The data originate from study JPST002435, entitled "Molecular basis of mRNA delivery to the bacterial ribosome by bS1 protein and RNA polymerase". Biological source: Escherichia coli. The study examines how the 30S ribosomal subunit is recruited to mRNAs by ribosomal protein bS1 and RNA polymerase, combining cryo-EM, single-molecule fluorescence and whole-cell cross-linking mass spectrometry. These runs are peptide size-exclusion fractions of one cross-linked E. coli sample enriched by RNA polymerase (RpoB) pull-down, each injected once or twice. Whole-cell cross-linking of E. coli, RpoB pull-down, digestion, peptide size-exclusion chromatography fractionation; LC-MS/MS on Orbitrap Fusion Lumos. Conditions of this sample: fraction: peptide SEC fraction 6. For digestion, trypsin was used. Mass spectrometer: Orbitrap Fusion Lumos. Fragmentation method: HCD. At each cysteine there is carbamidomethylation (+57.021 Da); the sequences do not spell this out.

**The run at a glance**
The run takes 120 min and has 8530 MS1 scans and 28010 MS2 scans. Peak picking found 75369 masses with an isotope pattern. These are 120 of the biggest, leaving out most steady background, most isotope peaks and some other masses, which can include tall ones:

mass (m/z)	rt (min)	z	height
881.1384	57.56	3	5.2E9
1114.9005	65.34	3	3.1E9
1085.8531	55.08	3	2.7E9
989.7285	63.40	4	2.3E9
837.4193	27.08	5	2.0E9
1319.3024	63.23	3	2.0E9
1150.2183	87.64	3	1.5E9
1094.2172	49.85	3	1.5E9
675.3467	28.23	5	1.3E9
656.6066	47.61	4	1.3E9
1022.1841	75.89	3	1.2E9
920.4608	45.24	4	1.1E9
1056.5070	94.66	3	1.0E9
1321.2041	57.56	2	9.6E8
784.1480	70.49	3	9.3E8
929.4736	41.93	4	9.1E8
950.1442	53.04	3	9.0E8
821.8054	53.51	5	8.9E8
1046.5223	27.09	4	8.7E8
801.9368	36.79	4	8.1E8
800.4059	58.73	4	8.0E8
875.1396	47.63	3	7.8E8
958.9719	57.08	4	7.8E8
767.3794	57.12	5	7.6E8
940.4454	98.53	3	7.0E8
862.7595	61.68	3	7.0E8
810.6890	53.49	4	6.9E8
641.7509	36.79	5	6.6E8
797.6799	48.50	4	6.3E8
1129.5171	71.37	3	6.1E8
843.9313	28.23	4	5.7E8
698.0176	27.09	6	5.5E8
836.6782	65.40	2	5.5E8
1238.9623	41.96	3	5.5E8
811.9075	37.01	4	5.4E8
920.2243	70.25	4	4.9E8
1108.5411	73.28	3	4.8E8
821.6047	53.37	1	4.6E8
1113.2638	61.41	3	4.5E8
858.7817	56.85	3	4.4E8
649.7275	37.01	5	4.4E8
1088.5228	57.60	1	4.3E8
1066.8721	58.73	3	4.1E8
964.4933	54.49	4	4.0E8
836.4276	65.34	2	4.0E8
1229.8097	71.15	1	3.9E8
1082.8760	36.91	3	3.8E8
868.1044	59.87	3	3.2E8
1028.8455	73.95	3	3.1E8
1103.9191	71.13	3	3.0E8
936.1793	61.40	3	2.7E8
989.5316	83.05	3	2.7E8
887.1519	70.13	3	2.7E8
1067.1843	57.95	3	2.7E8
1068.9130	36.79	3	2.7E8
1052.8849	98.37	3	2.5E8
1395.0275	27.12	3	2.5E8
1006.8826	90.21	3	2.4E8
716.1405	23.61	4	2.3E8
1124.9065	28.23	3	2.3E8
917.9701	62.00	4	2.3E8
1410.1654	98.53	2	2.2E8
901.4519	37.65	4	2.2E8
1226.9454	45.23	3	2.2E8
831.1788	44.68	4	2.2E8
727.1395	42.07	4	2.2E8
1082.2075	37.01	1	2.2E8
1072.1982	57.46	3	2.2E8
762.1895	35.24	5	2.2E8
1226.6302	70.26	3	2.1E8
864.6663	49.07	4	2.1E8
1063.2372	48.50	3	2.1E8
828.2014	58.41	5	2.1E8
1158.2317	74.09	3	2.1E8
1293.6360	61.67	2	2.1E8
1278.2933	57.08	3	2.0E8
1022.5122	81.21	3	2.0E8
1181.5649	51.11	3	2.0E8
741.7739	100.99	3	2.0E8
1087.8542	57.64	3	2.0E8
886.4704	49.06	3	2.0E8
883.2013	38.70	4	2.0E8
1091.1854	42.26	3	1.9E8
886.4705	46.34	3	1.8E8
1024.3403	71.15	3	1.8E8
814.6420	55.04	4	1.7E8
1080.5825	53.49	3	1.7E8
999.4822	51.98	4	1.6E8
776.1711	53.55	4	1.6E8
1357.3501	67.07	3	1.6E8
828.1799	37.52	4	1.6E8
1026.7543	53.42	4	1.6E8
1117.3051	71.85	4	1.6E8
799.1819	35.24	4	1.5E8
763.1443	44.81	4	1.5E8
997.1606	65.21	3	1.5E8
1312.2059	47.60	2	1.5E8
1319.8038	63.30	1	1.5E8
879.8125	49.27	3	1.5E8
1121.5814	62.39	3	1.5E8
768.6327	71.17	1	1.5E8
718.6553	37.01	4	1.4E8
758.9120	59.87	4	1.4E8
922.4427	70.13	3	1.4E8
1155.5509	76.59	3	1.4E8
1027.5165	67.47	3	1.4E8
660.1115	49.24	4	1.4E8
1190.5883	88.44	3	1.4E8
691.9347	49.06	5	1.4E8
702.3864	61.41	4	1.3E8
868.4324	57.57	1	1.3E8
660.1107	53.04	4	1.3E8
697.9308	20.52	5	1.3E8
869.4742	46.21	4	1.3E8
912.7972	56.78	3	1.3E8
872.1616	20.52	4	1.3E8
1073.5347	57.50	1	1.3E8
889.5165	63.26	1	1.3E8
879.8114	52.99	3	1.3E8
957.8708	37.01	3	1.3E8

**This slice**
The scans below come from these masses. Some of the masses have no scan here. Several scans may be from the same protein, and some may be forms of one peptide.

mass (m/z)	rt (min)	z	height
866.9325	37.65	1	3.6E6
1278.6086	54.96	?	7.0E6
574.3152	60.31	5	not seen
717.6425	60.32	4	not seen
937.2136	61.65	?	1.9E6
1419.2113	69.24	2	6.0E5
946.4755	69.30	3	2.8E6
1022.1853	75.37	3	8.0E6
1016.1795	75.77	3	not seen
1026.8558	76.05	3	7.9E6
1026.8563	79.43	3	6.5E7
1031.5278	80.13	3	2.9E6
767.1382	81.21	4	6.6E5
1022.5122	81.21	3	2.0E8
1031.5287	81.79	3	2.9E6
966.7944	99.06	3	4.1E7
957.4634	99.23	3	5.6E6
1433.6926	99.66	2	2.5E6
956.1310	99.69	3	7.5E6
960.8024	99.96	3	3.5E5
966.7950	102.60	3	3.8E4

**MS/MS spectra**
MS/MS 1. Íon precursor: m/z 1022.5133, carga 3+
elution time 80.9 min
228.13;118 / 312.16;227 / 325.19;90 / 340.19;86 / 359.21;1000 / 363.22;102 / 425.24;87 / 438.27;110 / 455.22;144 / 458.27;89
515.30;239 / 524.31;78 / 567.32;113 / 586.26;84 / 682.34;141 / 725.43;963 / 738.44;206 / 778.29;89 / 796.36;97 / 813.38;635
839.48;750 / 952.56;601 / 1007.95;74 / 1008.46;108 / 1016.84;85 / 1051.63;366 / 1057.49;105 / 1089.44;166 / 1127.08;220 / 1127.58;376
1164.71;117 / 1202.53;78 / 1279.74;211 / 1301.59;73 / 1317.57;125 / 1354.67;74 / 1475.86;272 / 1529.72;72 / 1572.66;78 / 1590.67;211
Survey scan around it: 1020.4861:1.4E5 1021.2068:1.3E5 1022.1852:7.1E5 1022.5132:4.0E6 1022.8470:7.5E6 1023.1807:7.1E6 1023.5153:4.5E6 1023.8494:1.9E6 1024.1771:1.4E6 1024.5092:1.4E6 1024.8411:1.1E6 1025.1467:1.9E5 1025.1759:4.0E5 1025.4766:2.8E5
Proposed sequence: INPIEDMPYDEN[Deamidated]GTPVDIVLNPLGVPSR
Chance of being right: 90%
Marked peaks: 359.21 y3 | 725.43 y7 | 839.48 y8 | 813.38 b7 | 952.56 y9 | 1127.58 y21 2+ 13C | 1051.63 y10 | 1475.86 y14 | 515.30 y5 | 312.16 internal PVD | 1127.08 y21 2+ | 1279.74 y12 | 1590.67 b14 | 738.44 y14 2+ | 455.22 internal PIED | 682.34 b6 | 1317.57 b11 | 228.13 b2 | 1164.71 y11 | 567.32 b5 | 438.27 b4 | 363.22 y7 2+ | 796.36 b7-NH3 | 325.19 b3 | 458.27 y4 | 425.24 internal PVDI | 340.19 internal PIE | 1016.84 precursor-NH3 3+ | 586.26 internal PIEDM | 524.31 internal PVDIV | 1572.66 b14-H2O

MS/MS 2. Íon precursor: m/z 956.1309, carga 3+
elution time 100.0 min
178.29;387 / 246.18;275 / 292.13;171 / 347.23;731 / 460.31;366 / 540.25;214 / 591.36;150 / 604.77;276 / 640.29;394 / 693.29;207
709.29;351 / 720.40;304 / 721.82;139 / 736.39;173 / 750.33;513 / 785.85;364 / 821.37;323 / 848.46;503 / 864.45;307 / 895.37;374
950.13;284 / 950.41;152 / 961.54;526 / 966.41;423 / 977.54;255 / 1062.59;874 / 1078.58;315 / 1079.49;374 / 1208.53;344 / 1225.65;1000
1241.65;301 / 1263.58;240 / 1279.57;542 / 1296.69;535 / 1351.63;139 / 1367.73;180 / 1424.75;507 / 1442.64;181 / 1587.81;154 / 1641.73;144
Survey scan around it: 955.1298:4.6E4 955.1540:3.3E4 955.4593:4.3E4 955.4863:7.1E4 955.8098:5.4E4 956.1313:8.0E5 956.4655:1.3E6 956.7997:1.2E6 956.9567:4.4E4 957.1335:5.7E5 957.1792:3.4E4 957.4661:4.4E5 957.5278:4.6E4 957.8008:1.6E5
Proposed sequence: FGEM[Oxidation]EVWALEAYGAAYTLQEMLTVK
Chance of being right: 99%
Marked peaks: 1225.65 y10 | 1062.59 y9 | 347.23 y3 | 1279.57 b11 | 1296.69 y11 | 961.54 y8 | 1424.75 y13 | 848.46 y7 | 966.41 b8 | 895.37 b7 | 1079.49 b9 | 460.31 y4 | 709.29 b6 | 1208.53 b10 | 720.40 y6 | 950.13 precursor-H2O 3+ | 246.18 y2 | 1442.64 b12 | 1367.73 y12 | 292.13 internal AYG | 1587.81 y14 | 591.36 y5 | 1641.73 b15 | 1351.63 y24-NH3 2+

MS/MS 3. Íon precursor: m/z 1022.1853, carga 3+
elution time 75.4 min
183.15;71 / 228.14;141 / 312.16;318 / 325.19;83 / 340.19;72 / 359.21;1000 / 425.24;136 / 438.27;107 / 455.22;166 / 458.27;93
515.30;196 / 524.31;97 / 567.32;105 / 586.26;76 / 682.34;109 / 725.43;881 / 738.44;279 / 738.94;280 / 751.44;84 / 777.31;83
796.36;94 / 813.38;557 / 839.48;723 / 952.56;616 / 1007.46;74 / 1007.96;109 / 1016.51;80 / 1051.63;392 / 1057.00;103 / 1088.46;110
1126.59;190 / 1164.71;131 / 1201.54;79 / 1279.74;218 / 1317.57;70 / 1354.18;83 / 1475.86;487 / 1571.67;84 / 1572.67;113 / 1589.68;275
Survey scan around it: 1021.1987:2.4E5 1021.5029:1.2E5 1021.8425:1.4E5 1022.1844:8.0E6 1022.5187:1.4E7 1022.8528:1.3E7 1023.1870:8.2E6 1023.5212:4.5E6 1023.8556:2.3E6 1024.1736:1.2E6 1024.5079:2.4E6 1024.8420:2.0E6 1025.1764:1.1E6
Against scan 1, the neutral mass is about 0.98 Da lighter. Recurring here: that scan's y7, y8, y9, y10, y11, y12, y14 and y14 2+. Moved by the same mass, divided by the ion's charge: that scan's b14 to 1589.68, y21 2+ to 1126.59.
Proposed sequence: INPIEDMPYDENGTPVDIVLNPLGVPSR
Chance of being right: 99%
Marked peaks: 359.21 y3 | 725.43 y7 | 839.48 y8 | 952.56 y9 | 813.38 b7 | 1475.86 y14 | 1051.63 y10 | 312.16 internal PVD | 738.94 y14 2+ 13C | 738.44 y14 2+ | 1589.68 b14 | 1279.74 y12 | 515.30 y5 | 1126.59 y21 2+ | 455.22 internal PIED | 228.14 b2 | 425.24 internal PVDI | 1164.71 y11 | 1572.67 b14-NH3 | 682.34 b6 | 438.27 b4 | 567.32 b5 | 524.31 internal PVDIV | 796.36 b7-NH3 | 458.27 y4 | 1571.67 b14-H2O | 325.19 b3 | 1016.51 precursor-NH3 3+ | 586.26 internal PIEDM | 340.19 internal PIE | 1317.57 b11

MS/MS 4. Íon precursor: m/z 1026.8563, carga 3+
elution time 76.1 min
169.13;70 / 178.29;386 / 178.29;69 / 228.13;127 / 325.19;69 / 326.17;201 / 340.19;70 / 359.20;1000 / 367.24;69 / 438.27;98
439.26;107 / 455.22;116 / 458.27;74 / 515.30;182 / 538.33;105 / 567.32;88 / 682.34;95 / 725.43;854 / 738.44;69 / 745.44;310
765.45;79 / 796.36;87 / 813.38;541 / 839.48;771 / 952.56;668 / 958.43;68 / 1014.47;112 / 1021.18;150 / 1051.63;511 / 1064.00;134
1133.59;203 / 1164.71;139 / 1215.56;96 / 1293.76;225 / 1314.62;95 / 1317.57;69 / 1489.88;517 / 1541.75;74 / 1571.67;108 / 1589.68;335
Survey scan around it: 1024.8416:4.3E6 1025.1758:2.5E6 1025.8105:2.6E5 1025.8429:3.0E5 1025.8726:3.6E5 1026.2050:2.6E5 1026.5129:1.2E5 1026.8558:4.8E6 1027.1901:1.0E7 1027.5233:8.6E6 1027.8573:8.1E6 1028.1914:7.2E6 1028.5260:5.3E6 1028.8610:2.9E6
Proposed sequence: no reliable match

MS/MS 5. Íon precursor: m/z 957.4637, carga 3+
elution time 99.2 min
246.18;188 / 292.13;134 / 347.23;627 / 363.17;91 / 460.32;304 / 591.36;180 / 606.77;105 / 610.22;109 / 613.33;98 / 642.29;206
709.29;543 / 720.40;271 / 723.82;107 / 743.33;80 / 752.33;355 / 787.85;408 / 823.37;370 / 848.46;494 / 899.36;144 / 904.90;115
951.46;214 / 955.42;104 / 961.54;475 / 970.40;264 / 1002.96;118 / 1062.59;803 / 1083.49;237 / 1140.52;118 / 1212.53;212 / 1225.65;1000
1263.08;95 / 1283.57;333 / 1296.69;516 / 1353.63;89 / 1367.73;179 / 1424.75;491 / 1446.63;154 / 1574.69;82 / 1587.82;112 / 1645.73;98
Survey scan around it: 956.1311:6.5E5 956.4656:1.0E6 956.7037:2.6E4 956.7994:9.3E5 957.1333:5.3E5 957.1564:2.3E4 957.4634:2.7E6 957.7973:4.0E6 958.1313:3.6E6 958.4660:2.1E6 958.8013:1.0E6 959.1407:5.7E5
Against scan 2, this peptide measures about 4.00 Da heavier. The peaks in common include that scan's y7, y8, y9, y10, y11, y12, y13 and y14. Moved by the same mass: that scan's b7 to 899.36, b8 to 970.40, b9 to 1083.49, b10 to 1212.53, b11 to 1283.57.
Proposed sequence: FGEM[Oxidation]EVW[Trp->Kynurenin]ALEAYGAAYTLQEMLTVK
Chance of being right: 90%
Marked peaks: 1225.65 y10 | 1062.59 y9 | 347.23 y3 | 709.29 b6 | 1296.69 y11 | 848.46 y7 | 1424.75 y13 | 961.54 y8 | 1283.57 b11 | 460.32 y4 | 720.40 y6 | 970.40 b8 | 1083.49 b9 | 951.46 precursor-H2O 3+ | 1212.53 b10 | 246.18 y2 | 591.36 y5 | 1367.73 y12 | 1446.63 b12 | 899.36 b7 | 292.13 internal AYG | 1587.82 y14 | 610.22 b5 | 1645.73 b15 | 613.33 y10 2+ | 363.17 internal AYGA | 1353.63 y24-NH3 2+ | 1574.69 b14

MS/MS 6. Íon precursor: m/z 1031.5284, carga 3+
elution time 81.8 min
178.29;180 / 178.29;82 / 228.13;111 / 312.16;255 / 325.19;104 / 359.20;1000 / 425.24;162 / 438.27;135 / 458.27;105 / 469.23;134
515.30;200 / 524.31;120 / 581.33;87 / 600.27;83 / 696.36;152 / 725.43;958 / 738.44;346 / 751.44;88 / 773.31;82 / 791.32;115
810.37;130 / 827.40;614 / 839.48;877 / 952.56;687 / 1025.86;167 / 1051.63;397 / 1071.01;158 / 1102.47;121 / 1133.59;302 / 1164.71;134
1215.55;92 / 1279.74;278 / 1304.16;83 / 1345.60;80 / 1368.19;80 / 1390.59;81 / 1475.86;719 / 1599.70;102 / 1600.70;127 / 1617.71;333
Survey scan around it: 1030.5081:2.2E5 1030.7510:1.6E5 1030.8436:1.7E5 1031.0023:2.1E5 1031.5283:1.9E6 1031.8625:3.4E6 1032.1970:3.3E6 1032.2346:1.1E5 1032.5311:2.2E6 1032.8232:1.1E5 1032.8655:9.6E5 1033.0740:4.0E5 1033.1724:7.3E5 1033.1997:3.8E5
Against scan 3, this peptide measures about 28.03 Da heavier. Shared peaks include that scan's y7, y8, y9, y10, y11, y12, y14 and y14 2+. Shifted by that mass: that scan's b11 to 1345.60, b14 to 1617.71.
Proposed sequence: INPIE[Methyl]DMPYDE[Methyl]NGTPVDIVLNPLGVPSR
Chance of being right: 60%
Other candidates: INPIE[Methyl]DMPYD[Methyl]ENGTPVDIVLNPLGVPSR 25%
Marked peaks, taking the likeliest candidate: 359.20 y3 | 725.43 y7 | 839.48 y8 | 1475.86 y14 | 952.56 y9 | 827.40 b7 | 1051.63 y10 | 738.44 y14 2+ | 1617.71 b14 | 1133.59 y21 2+ | 1279.74 y12 | 312.16 internal PVD | 515.30 y5 | 1025.86 precursor-NH3 3+ | 425.24 internal PVDI | 696.36 b6 | 438.27 b4 | 469.23 internal PIE[Methyl]D | 1164.71 y11 | 810.37 b7-NH3 | 1600.70 b14-NH3 | 524.31 internal PVDIV | 228.13 b2 | 458.27 y4 | 325.19 b3 | 1599.70 b14-H2O | 581.33 b5 | 600.27 internal PIE[Methyl]DM | 1345.60 b11

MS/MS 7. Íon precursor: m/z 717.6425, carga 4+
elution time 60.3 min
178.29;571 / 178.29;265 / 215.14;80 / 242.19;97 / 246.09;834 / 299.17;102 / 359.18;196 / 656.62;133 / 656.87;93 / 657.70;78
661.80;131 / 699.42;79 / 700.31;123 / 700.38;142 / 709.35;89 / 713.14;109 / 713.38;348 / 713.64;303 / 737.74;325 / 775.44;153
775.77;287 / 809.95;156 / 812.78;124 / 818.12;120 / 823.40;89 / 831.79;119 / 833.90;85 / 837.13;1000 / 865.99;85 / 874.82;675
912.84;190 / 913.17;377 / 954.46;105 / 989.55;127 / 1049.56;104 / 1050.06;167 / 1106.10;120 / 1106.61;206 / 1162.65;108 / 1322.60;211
Proposed sequence: MNIGQILETHLGMAAKGIGDKINAMLK
Chance of being right: 90%
Marked peaks: 837.13 y24 3+ | 246.09 b2 | 874.82 y25 3+ | 913.17 y26 3+ 13C | 713.38 precursor-NH3 4+ | 737.74 y21 3+ | 713.64 precursor-NH3 4+ 13C | 775.77 y22 3+ 13C | 1106.61 y21 2+ 13C | 359.18 b3 | 912.84 y26 3+ | 1050.06 y20 2+ 13C | 775.44 y22 3+ | 989.55 y9 | 818.12 y23 3+ | 1106.10 y21 2+ | 713.14 precursor-H2O 4+ | 1162.65 y22 2+ | 1049.56 y20 2+ | 299.17 internal IGQ | 242.19 y2-H2O | 865.99 y17 2+

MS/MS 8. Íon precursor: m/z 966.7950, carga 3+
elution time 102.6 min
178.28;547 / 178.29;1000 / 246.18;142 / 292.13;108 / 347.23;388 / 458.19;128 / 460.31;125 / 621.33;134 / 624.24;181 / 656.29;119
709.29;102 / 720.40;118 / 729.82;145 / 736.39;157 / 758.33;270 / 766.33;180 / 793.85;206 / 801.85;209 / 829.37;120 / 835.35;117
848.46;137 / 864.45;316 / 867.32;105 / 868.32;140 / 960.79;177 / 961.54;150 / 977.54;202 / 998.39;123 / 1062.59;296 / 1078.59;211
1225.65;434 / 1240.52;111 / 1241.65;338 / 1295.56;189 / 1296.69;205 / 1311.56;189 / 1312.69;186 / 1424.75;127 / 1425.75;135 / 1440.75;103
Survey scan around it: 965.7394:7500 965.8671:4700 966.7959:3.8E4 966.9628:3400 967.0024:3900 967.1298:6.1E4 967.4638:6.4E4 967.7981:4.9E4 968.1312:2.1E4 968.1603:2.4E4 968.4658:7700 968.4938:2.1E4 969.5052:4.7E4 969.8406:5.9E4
Proposed sequence: FGEM[Dioxidation]EVW[Oxidation]ALEAYGAAYTLQEMLTVK
Chance of being right: 35%
Marked peaks: 1225.65 y10 | 347.23 y3 | 1062.59 y9 | 1296.69 y11 | 1311.56 b11 | 960.79 precursor-H2O 3+ | 961.54 y8 | 246.18 y2 | 848.46 y7 | 1425.75 y13 13C | 1424.75 y13 | 460.31 y4 | 998.39 b8 | 720.40 y6 | 1240.52 b10 | 292.13 internal AYG

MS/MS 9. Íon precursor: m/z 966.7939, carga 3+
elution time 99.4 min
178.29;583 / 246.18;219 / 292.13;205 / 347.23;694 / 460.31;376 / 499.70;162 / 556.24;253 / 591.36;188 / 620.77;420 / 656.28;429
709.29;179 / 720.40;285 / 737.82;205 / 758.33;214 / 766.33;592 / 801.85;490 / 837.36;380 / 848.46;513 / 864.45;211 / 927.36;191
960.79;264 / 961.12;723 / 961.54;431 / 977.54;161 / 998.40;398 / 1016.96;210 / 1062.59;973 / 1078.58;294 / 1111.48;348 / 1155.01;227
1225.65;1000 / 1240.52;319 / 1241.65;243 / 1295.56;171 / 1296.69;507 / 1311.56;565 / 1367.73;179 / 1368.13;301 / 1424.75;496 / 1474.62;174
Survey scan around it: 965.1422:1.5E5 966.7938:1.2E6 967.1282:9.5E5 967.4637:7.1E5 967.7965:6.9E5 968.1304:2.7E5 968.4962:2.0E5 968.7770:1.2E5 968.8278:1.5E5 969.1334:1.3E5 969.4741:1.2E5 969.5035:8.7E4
Relative to scan 2, the neutral mass is about 31.99 Da heavier. The peaks in common include scan 2's y6, y7, y8, y9, y10, y11, y12 and y13. Moved by the same mass: that scan's b7 to 927.36, b8 to 998.40, b9 to 1111.48, b10 to 1240.52, b11 to 1311.56.
Proposed sequence: FGEM[Oxidation]EVW[Dioxidation]ALEAYGAAYTLQEMLTVK
Chance of being right: 90%
Marked peaks: 1225.65 y10 | 1062.59 y9 | 961.12 precursor-NH3 3+ | 347.23 y3 | 1311.56 b11 | 848.46 y7 | 1296.69 y11 | 1424.75 y13 | 961.54 y8 | 998.40 b8 | 460.31 y4 | 1111.48 b9 | 1240.52 b10 | 720.40 y6 | 960.79 precursor-H2O 3+ | 246.18 y2 | 292.13 internal AYG | 927.36 b7 | 591.36 y5 | 709.29 b6 | 1367.73 y12 | 1474.62 b12

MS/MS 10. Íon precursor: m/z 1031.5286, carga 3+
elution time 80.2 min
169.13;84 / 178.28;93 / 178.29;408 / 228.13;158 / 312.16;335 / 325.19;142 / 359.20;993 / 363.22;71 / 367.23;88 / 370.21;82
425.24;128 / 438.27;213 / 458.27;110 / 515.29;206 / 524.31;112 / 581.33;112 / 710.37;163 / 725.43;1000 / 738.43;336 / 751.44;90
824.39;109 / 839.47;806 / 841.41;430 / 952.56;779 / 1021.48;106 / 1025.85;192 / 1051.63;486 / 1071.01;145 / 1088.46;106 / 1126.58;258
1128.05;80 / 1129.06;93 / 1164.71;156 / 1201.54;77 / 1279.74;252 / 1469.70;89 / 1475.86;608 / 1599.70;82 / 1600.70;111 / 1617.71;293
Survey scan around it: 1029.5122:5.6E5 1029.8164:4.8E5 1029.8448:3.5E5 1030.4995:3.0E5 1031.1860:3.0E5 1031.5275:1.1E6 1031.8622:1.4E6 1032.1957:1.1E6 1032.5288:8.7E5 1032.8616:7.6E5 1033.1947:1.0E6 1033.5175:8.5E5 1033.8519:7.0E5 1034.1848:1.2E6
Proposed sequence: no confident match

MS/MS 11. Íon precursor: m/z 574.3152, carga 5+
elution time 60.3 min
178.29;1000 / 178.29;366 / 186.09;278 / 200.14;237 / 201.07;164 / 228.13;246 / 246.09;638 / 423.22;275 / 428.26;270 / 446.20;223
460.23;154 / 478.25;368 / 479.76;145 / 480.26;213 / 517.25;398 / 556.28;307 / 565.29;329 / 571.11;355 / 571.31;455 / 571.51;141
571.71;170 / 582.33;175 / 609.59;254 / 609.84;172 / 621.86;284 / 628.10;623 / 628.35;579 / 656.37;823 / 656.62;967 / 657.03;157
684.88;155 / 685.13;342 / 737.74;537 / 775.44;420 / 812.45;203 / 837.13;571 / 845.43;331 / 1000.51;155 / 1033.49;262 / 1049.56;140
Same neutral mass as scan 7, in a different charge state and at about the same time. The peaks in common include scan 7's b2, y20 2+, y21 3+, y22 3+ and y24 3+.
Proposed sequence: MNIGQILETHLGMAAKGIGDKINAMLK
Chance of being right: 90%
Marked peaks: 246.09 b2 | 837.13 y24 3+ | 737.74 y21 3+ | 775.44 y22 3+ | 657.03 y19 3+ | 1000.51 b9 | 1049.56 y20 2+

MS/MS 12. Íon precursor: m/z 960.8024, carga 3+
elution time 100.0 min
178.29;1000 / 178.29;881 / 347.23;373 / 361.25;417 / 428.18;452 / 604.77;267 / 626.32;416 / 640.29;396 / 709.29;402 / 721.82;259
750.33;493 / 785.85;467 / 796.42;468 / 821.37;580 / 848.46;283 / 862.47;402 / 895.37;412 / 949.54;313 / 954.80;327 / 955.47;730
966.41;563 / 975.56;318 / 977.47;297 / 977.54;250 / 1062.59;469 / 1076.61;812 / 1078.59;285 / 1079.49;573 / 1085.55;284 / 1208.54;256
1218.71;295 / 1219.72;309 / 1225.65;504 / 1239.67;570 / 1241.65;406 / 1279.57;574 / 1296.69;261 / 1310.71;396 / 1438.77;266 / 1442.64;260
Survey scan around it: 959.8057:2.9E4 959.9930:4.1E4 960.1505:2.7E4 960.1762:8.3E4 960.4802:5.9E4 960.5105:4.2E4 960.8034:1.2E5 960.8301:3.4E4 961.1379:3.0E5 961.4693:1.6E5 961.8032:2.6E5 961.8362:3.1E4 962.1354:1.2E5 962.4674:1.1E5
Compared with scan 2, the neutral mass is about 14.01 Da heavier. Recurring here: that scan's b6, b7, b8, b9, b10, b11, b12 and y3. Moved by the same mass: scan 2's y7 to 862.47, y8 to 975.56, y9 to 1076.61, y10 to 1239.67, y11 to 1310.71.
Proposed sequence: FGEM[Oxidation]EVWALEAYGAAYTLQE[Methyl]MLTVK
Chance of being right: 75%
Marked peaks: 1076.61 y9 | 1279.57 b11 | 1079.49 b9 | 1239.67 y10 | 966.41 b8 | 895.37 b7 | 709.29 b6 | 862.47 y7 | 1310.71 y11 | 347.23 y3 | 954.80 precursor-H2O 3+ | 975.56 y8 | 1438.77 y13 | 1442.64 b12 | 1208.54 b10

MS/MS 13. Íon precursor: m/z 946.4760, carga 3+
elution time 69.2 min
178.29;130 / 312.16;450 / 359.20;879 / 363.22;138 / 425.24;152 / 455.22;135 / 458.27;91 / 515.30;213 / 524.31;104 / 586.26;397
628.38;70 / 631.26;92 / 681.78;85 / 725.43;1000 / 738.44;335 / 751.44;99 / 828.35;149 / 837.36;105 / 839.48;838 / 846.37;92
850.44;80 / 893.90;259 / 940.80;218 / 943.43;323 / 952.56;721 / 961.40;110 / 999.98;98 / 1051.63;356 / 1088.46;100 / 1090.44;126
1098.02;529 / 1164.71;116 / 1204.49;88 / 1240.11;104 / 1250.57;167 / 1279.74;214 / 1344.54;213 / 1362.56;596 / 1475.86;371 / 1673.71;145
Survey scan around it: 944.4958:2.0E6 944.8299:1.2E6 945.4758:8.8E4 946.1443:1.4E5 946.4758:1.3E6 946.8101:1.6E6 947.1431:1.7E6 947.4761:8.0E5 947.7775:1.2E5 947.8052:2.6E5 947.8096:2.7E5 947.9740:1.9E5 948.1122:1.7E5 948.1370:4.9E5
Relative to scan 3, this peptide measures about 227.13 Da lighter. Recurring here: that scan's y7, y8, y9, y10, y11, y12, y14 and y14 2+. Shifted by that mass: scan 3's b6 to 455.22 (b4 here), b7 to 586.26 (b5 here), b11 to 1090.44 (b9 here), b14 to 1362.56 (b12 here).
Proposed sequence: PIEDMPYDENGTPVDIVLNPLGVPSR
Chance of being right: 99%
Marked peaks: 725.43 y7 | 359.20 y3 | 839.48 y8 | 952.56 y9 | 1362.56 b12 | 312.16 internal PVD | 586.26 b5 | 1475.86 y14 | 1051.63 y10 | 738.44 y14 2+ | 940.80 precursor-NH3 3+ | 1279.74 y12 | 1344.54 b12-H2O | 515.30 y5 | 425.24 internal PVDI | 1673.71 b15 | 363.22 y7 2+ | 455.22 b4 | 1090.44 b9 | 1164.71 y11 | 961.40 b8 | 524.31 internal PVDIV | 846.37 b7 | 458.27 y4 | 1204.49 b10 | 628.38 y6

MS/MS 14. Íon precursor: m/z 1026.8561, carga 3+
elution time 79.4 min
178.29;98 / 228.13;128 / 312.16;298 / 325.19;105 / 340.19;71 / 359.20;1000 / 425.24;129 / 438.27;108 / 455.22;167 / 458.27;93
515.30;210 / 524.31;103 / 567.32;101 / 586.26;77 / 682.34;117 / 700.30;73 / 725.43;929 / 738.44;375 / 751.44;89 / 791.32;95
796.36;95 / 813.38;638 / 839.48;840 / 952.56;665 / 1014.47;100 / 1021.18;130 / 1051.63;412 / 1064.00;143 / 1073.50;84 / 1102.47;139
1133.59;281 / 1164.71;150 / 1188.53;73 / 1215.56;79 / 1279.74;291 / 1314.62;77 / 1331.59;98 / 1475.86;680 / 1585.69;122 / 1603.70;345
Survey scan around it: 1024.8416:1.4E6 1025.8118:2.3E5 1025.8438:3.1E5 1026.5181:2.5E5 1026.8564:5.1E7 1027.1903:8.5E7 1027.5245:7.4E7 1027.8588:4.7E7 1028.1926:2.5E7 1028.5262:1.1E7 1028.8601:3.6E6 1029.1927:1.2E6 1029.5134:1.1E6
Against scan 3, this peptide measures about 14.01 Da heavier. Recurring here: that scan's y7, y8, y9, y10, y11, y12, y14 and y14 2+. Moved by the same mass, divided by the ion's charge: that scan's b11 to 1331.59, b14 to 1603.70, y21 2+ to 1133.59.
Proposed sequence: INPIEDMPYDE[Methyl]NGTPVDIVLNPLGVPSR
Chance of being right: 85%
Marked peaks: 359.20 y3 | 725.43 y7 | 839.48 y8 | 1475.86 y14 | 952.56 y9 | 813.38 b7 | 1051.63 y10 | 738.44 y14 2+ | 1603.70 b14 | 312.16 internal PVD | 1279.74 y12 | 1133.59 y21 2+ | 515.30 y5 | 455.22 internal PIED | 1164.71 y11 | 1021.18 precursor-NH3 3+ | 425.24 internal PVDI | 228.13 b2 | 1585.69 b14-H2O | 682.34 b6 | 438.27 b4 | 325.19 b3 | 524.31 internal PVDIV | 567.32 b5 | 1331.59 b11 | 796.36 b7-NH3 | 458.27 y4 | 1073.50 b9 | 586.26 internal PIEDM | 1188.53 b10 | 340.19 internal PIE

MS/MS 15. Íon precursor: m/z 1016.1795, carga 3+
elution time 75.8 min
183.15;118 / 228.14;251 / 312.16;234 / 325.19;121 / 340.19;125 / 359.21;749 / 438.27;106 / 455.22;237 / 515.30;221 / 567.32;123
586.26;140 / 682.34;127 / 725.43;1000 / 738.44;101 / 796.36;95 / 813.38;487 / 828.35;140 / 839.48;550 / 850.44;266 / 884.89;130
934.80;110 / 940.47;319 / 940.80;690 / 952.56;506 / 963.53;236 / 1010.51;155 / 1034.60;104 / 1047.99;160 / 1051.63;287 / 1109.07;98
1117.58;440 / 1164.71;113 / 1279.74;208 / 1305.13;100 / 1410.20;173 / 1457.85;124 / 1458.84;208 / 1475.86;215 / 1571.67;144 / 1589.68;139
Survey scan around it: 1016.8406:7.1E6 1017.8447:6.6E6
Proposed sequence: INPIEDMPYDENGT[Dehydrated]PVDIVLNPLGVPSR
Chance of being right: 35%
Other candidates: INPIEDMPYD[Dehydrated]ENGTPVDIVLNPLGVPSR 30%; INPIEDMPYDE[Dehydrated]NGTPVDIVLNPLGVPSR 20%
Marked peaks, taking the likeliest candidate: 725.43 y7 | 359.21 y3 | 940.80 y26 3+ 13C | 839.48 y8 | 952.56 y9 | 813.38 b7 | 1117.58 y21 2+ | 940.47 y26 3+ | 1051.63 y10 | 228.14 b2 | 455.22 internal PIED | 312.16 internal PVD | 515.30 y5 | 1475.86 y14 | 1279.74 y12 | 1458.84 y14-NH3 | 1410.20 y26 2+ | 1010.51 precursor-NH3 3+ | 1571.67 b14 | 586.26 internal PIEDM | 682.34 b6 | 340.19 internal PIE | 1457.85 y14-H2O | 567.32 b5 | 325.19 b3 | 1164.71 y11 | 438.27 b4 | 1034.60 y10-NH3 | 738.44 y14 2+ | 1305.13 y24 2+ | 1109.07 y21-NH3 2+ | 796.36 b7-NH3

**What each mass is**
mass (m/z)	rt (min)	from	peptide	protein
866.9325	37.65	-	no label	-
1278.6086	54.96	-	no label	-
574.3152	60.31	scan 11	MNIGQILETHLGMAAKGIGDKINAMLK	rpoB
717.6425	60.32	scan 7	MNIGQILETHLGMAAKGIGDKINAMLK	rpoB
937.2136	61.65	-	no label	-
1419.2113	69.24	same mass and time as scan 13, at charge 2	PIEDMPYDENGTPVDIVLNPLGVPSR	rpoB
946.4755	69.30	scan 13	PIEDMPYDENGTPVDIVLNPLGVPSR	rpoB
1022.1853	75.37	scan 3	INPIEDMPYDENGTPVDIVLNPLGVPSR	rpoB
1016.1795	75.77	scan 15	INPIEDMPYDENGT[Dehydrated]PVDIVLNPLGVPSR (site uncertain)	rpoB
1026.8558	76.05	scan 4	no label	-
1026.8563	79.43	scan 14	INPIEDMPYDE[Methyl]NGTPVDIVLNPLGVPSR	rpoB
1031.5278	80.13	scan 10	no label	-
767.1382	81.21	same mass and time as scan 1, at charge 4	INPIEDMPYDEN[Deamidated]GTPVDIVLNPLGVPSR	rpoB
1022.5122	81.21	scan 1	INPIEDMPYDEN[Deamidated]GTPVDIVLNPLGVPSR	rpoB
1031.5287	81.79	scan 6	INPIE[Methyl]DMPYDE[Methyl]NGTPVDIVLNPLGVPSR (site uncertain)	rpoB
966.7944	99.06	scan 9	FGEM[Oxidation]EVW[Dioxidation]ALEAYGAAYTLQEMLTVK	rpoB
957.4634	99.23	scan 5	FGEM[Oxidation]EVW[Trp->Kynurenin]ALEAYGAAYTLQEMLTVK	rpoB
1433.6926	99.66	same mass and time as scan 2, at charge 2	FGEM[Oxidation]EVWALEAYGAAYTLQEMLTVK	rpoB
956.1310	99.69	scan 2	FGEM[Oxidation]EVWALEAYGAAYTLQEMLTVK	rpoB
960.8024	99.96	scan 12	FGEM[Oxidation]EVWALEAYGAAYTLQE[Methyl]MLTVK (uncertain)	rpoB, if the peptide is right
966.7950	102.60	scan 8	FGEM[Dioxidation]EVW[Oxidation]ALEAYGAAYTLQEMLTVK (only a guess)	rpoB, if the peptide is right

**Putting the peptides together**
- Scans 1, 2, 3, 5, 6, 7, 9, 11, 13, 14 and 15: 4 peptides of DNA-directed RNA polymerase subunit beta (rpoB, P0A8V4). These scans cover residues 1079-1133 and 1270-1294 of its 1342 residues. Scans 8 and 12 may belong here too.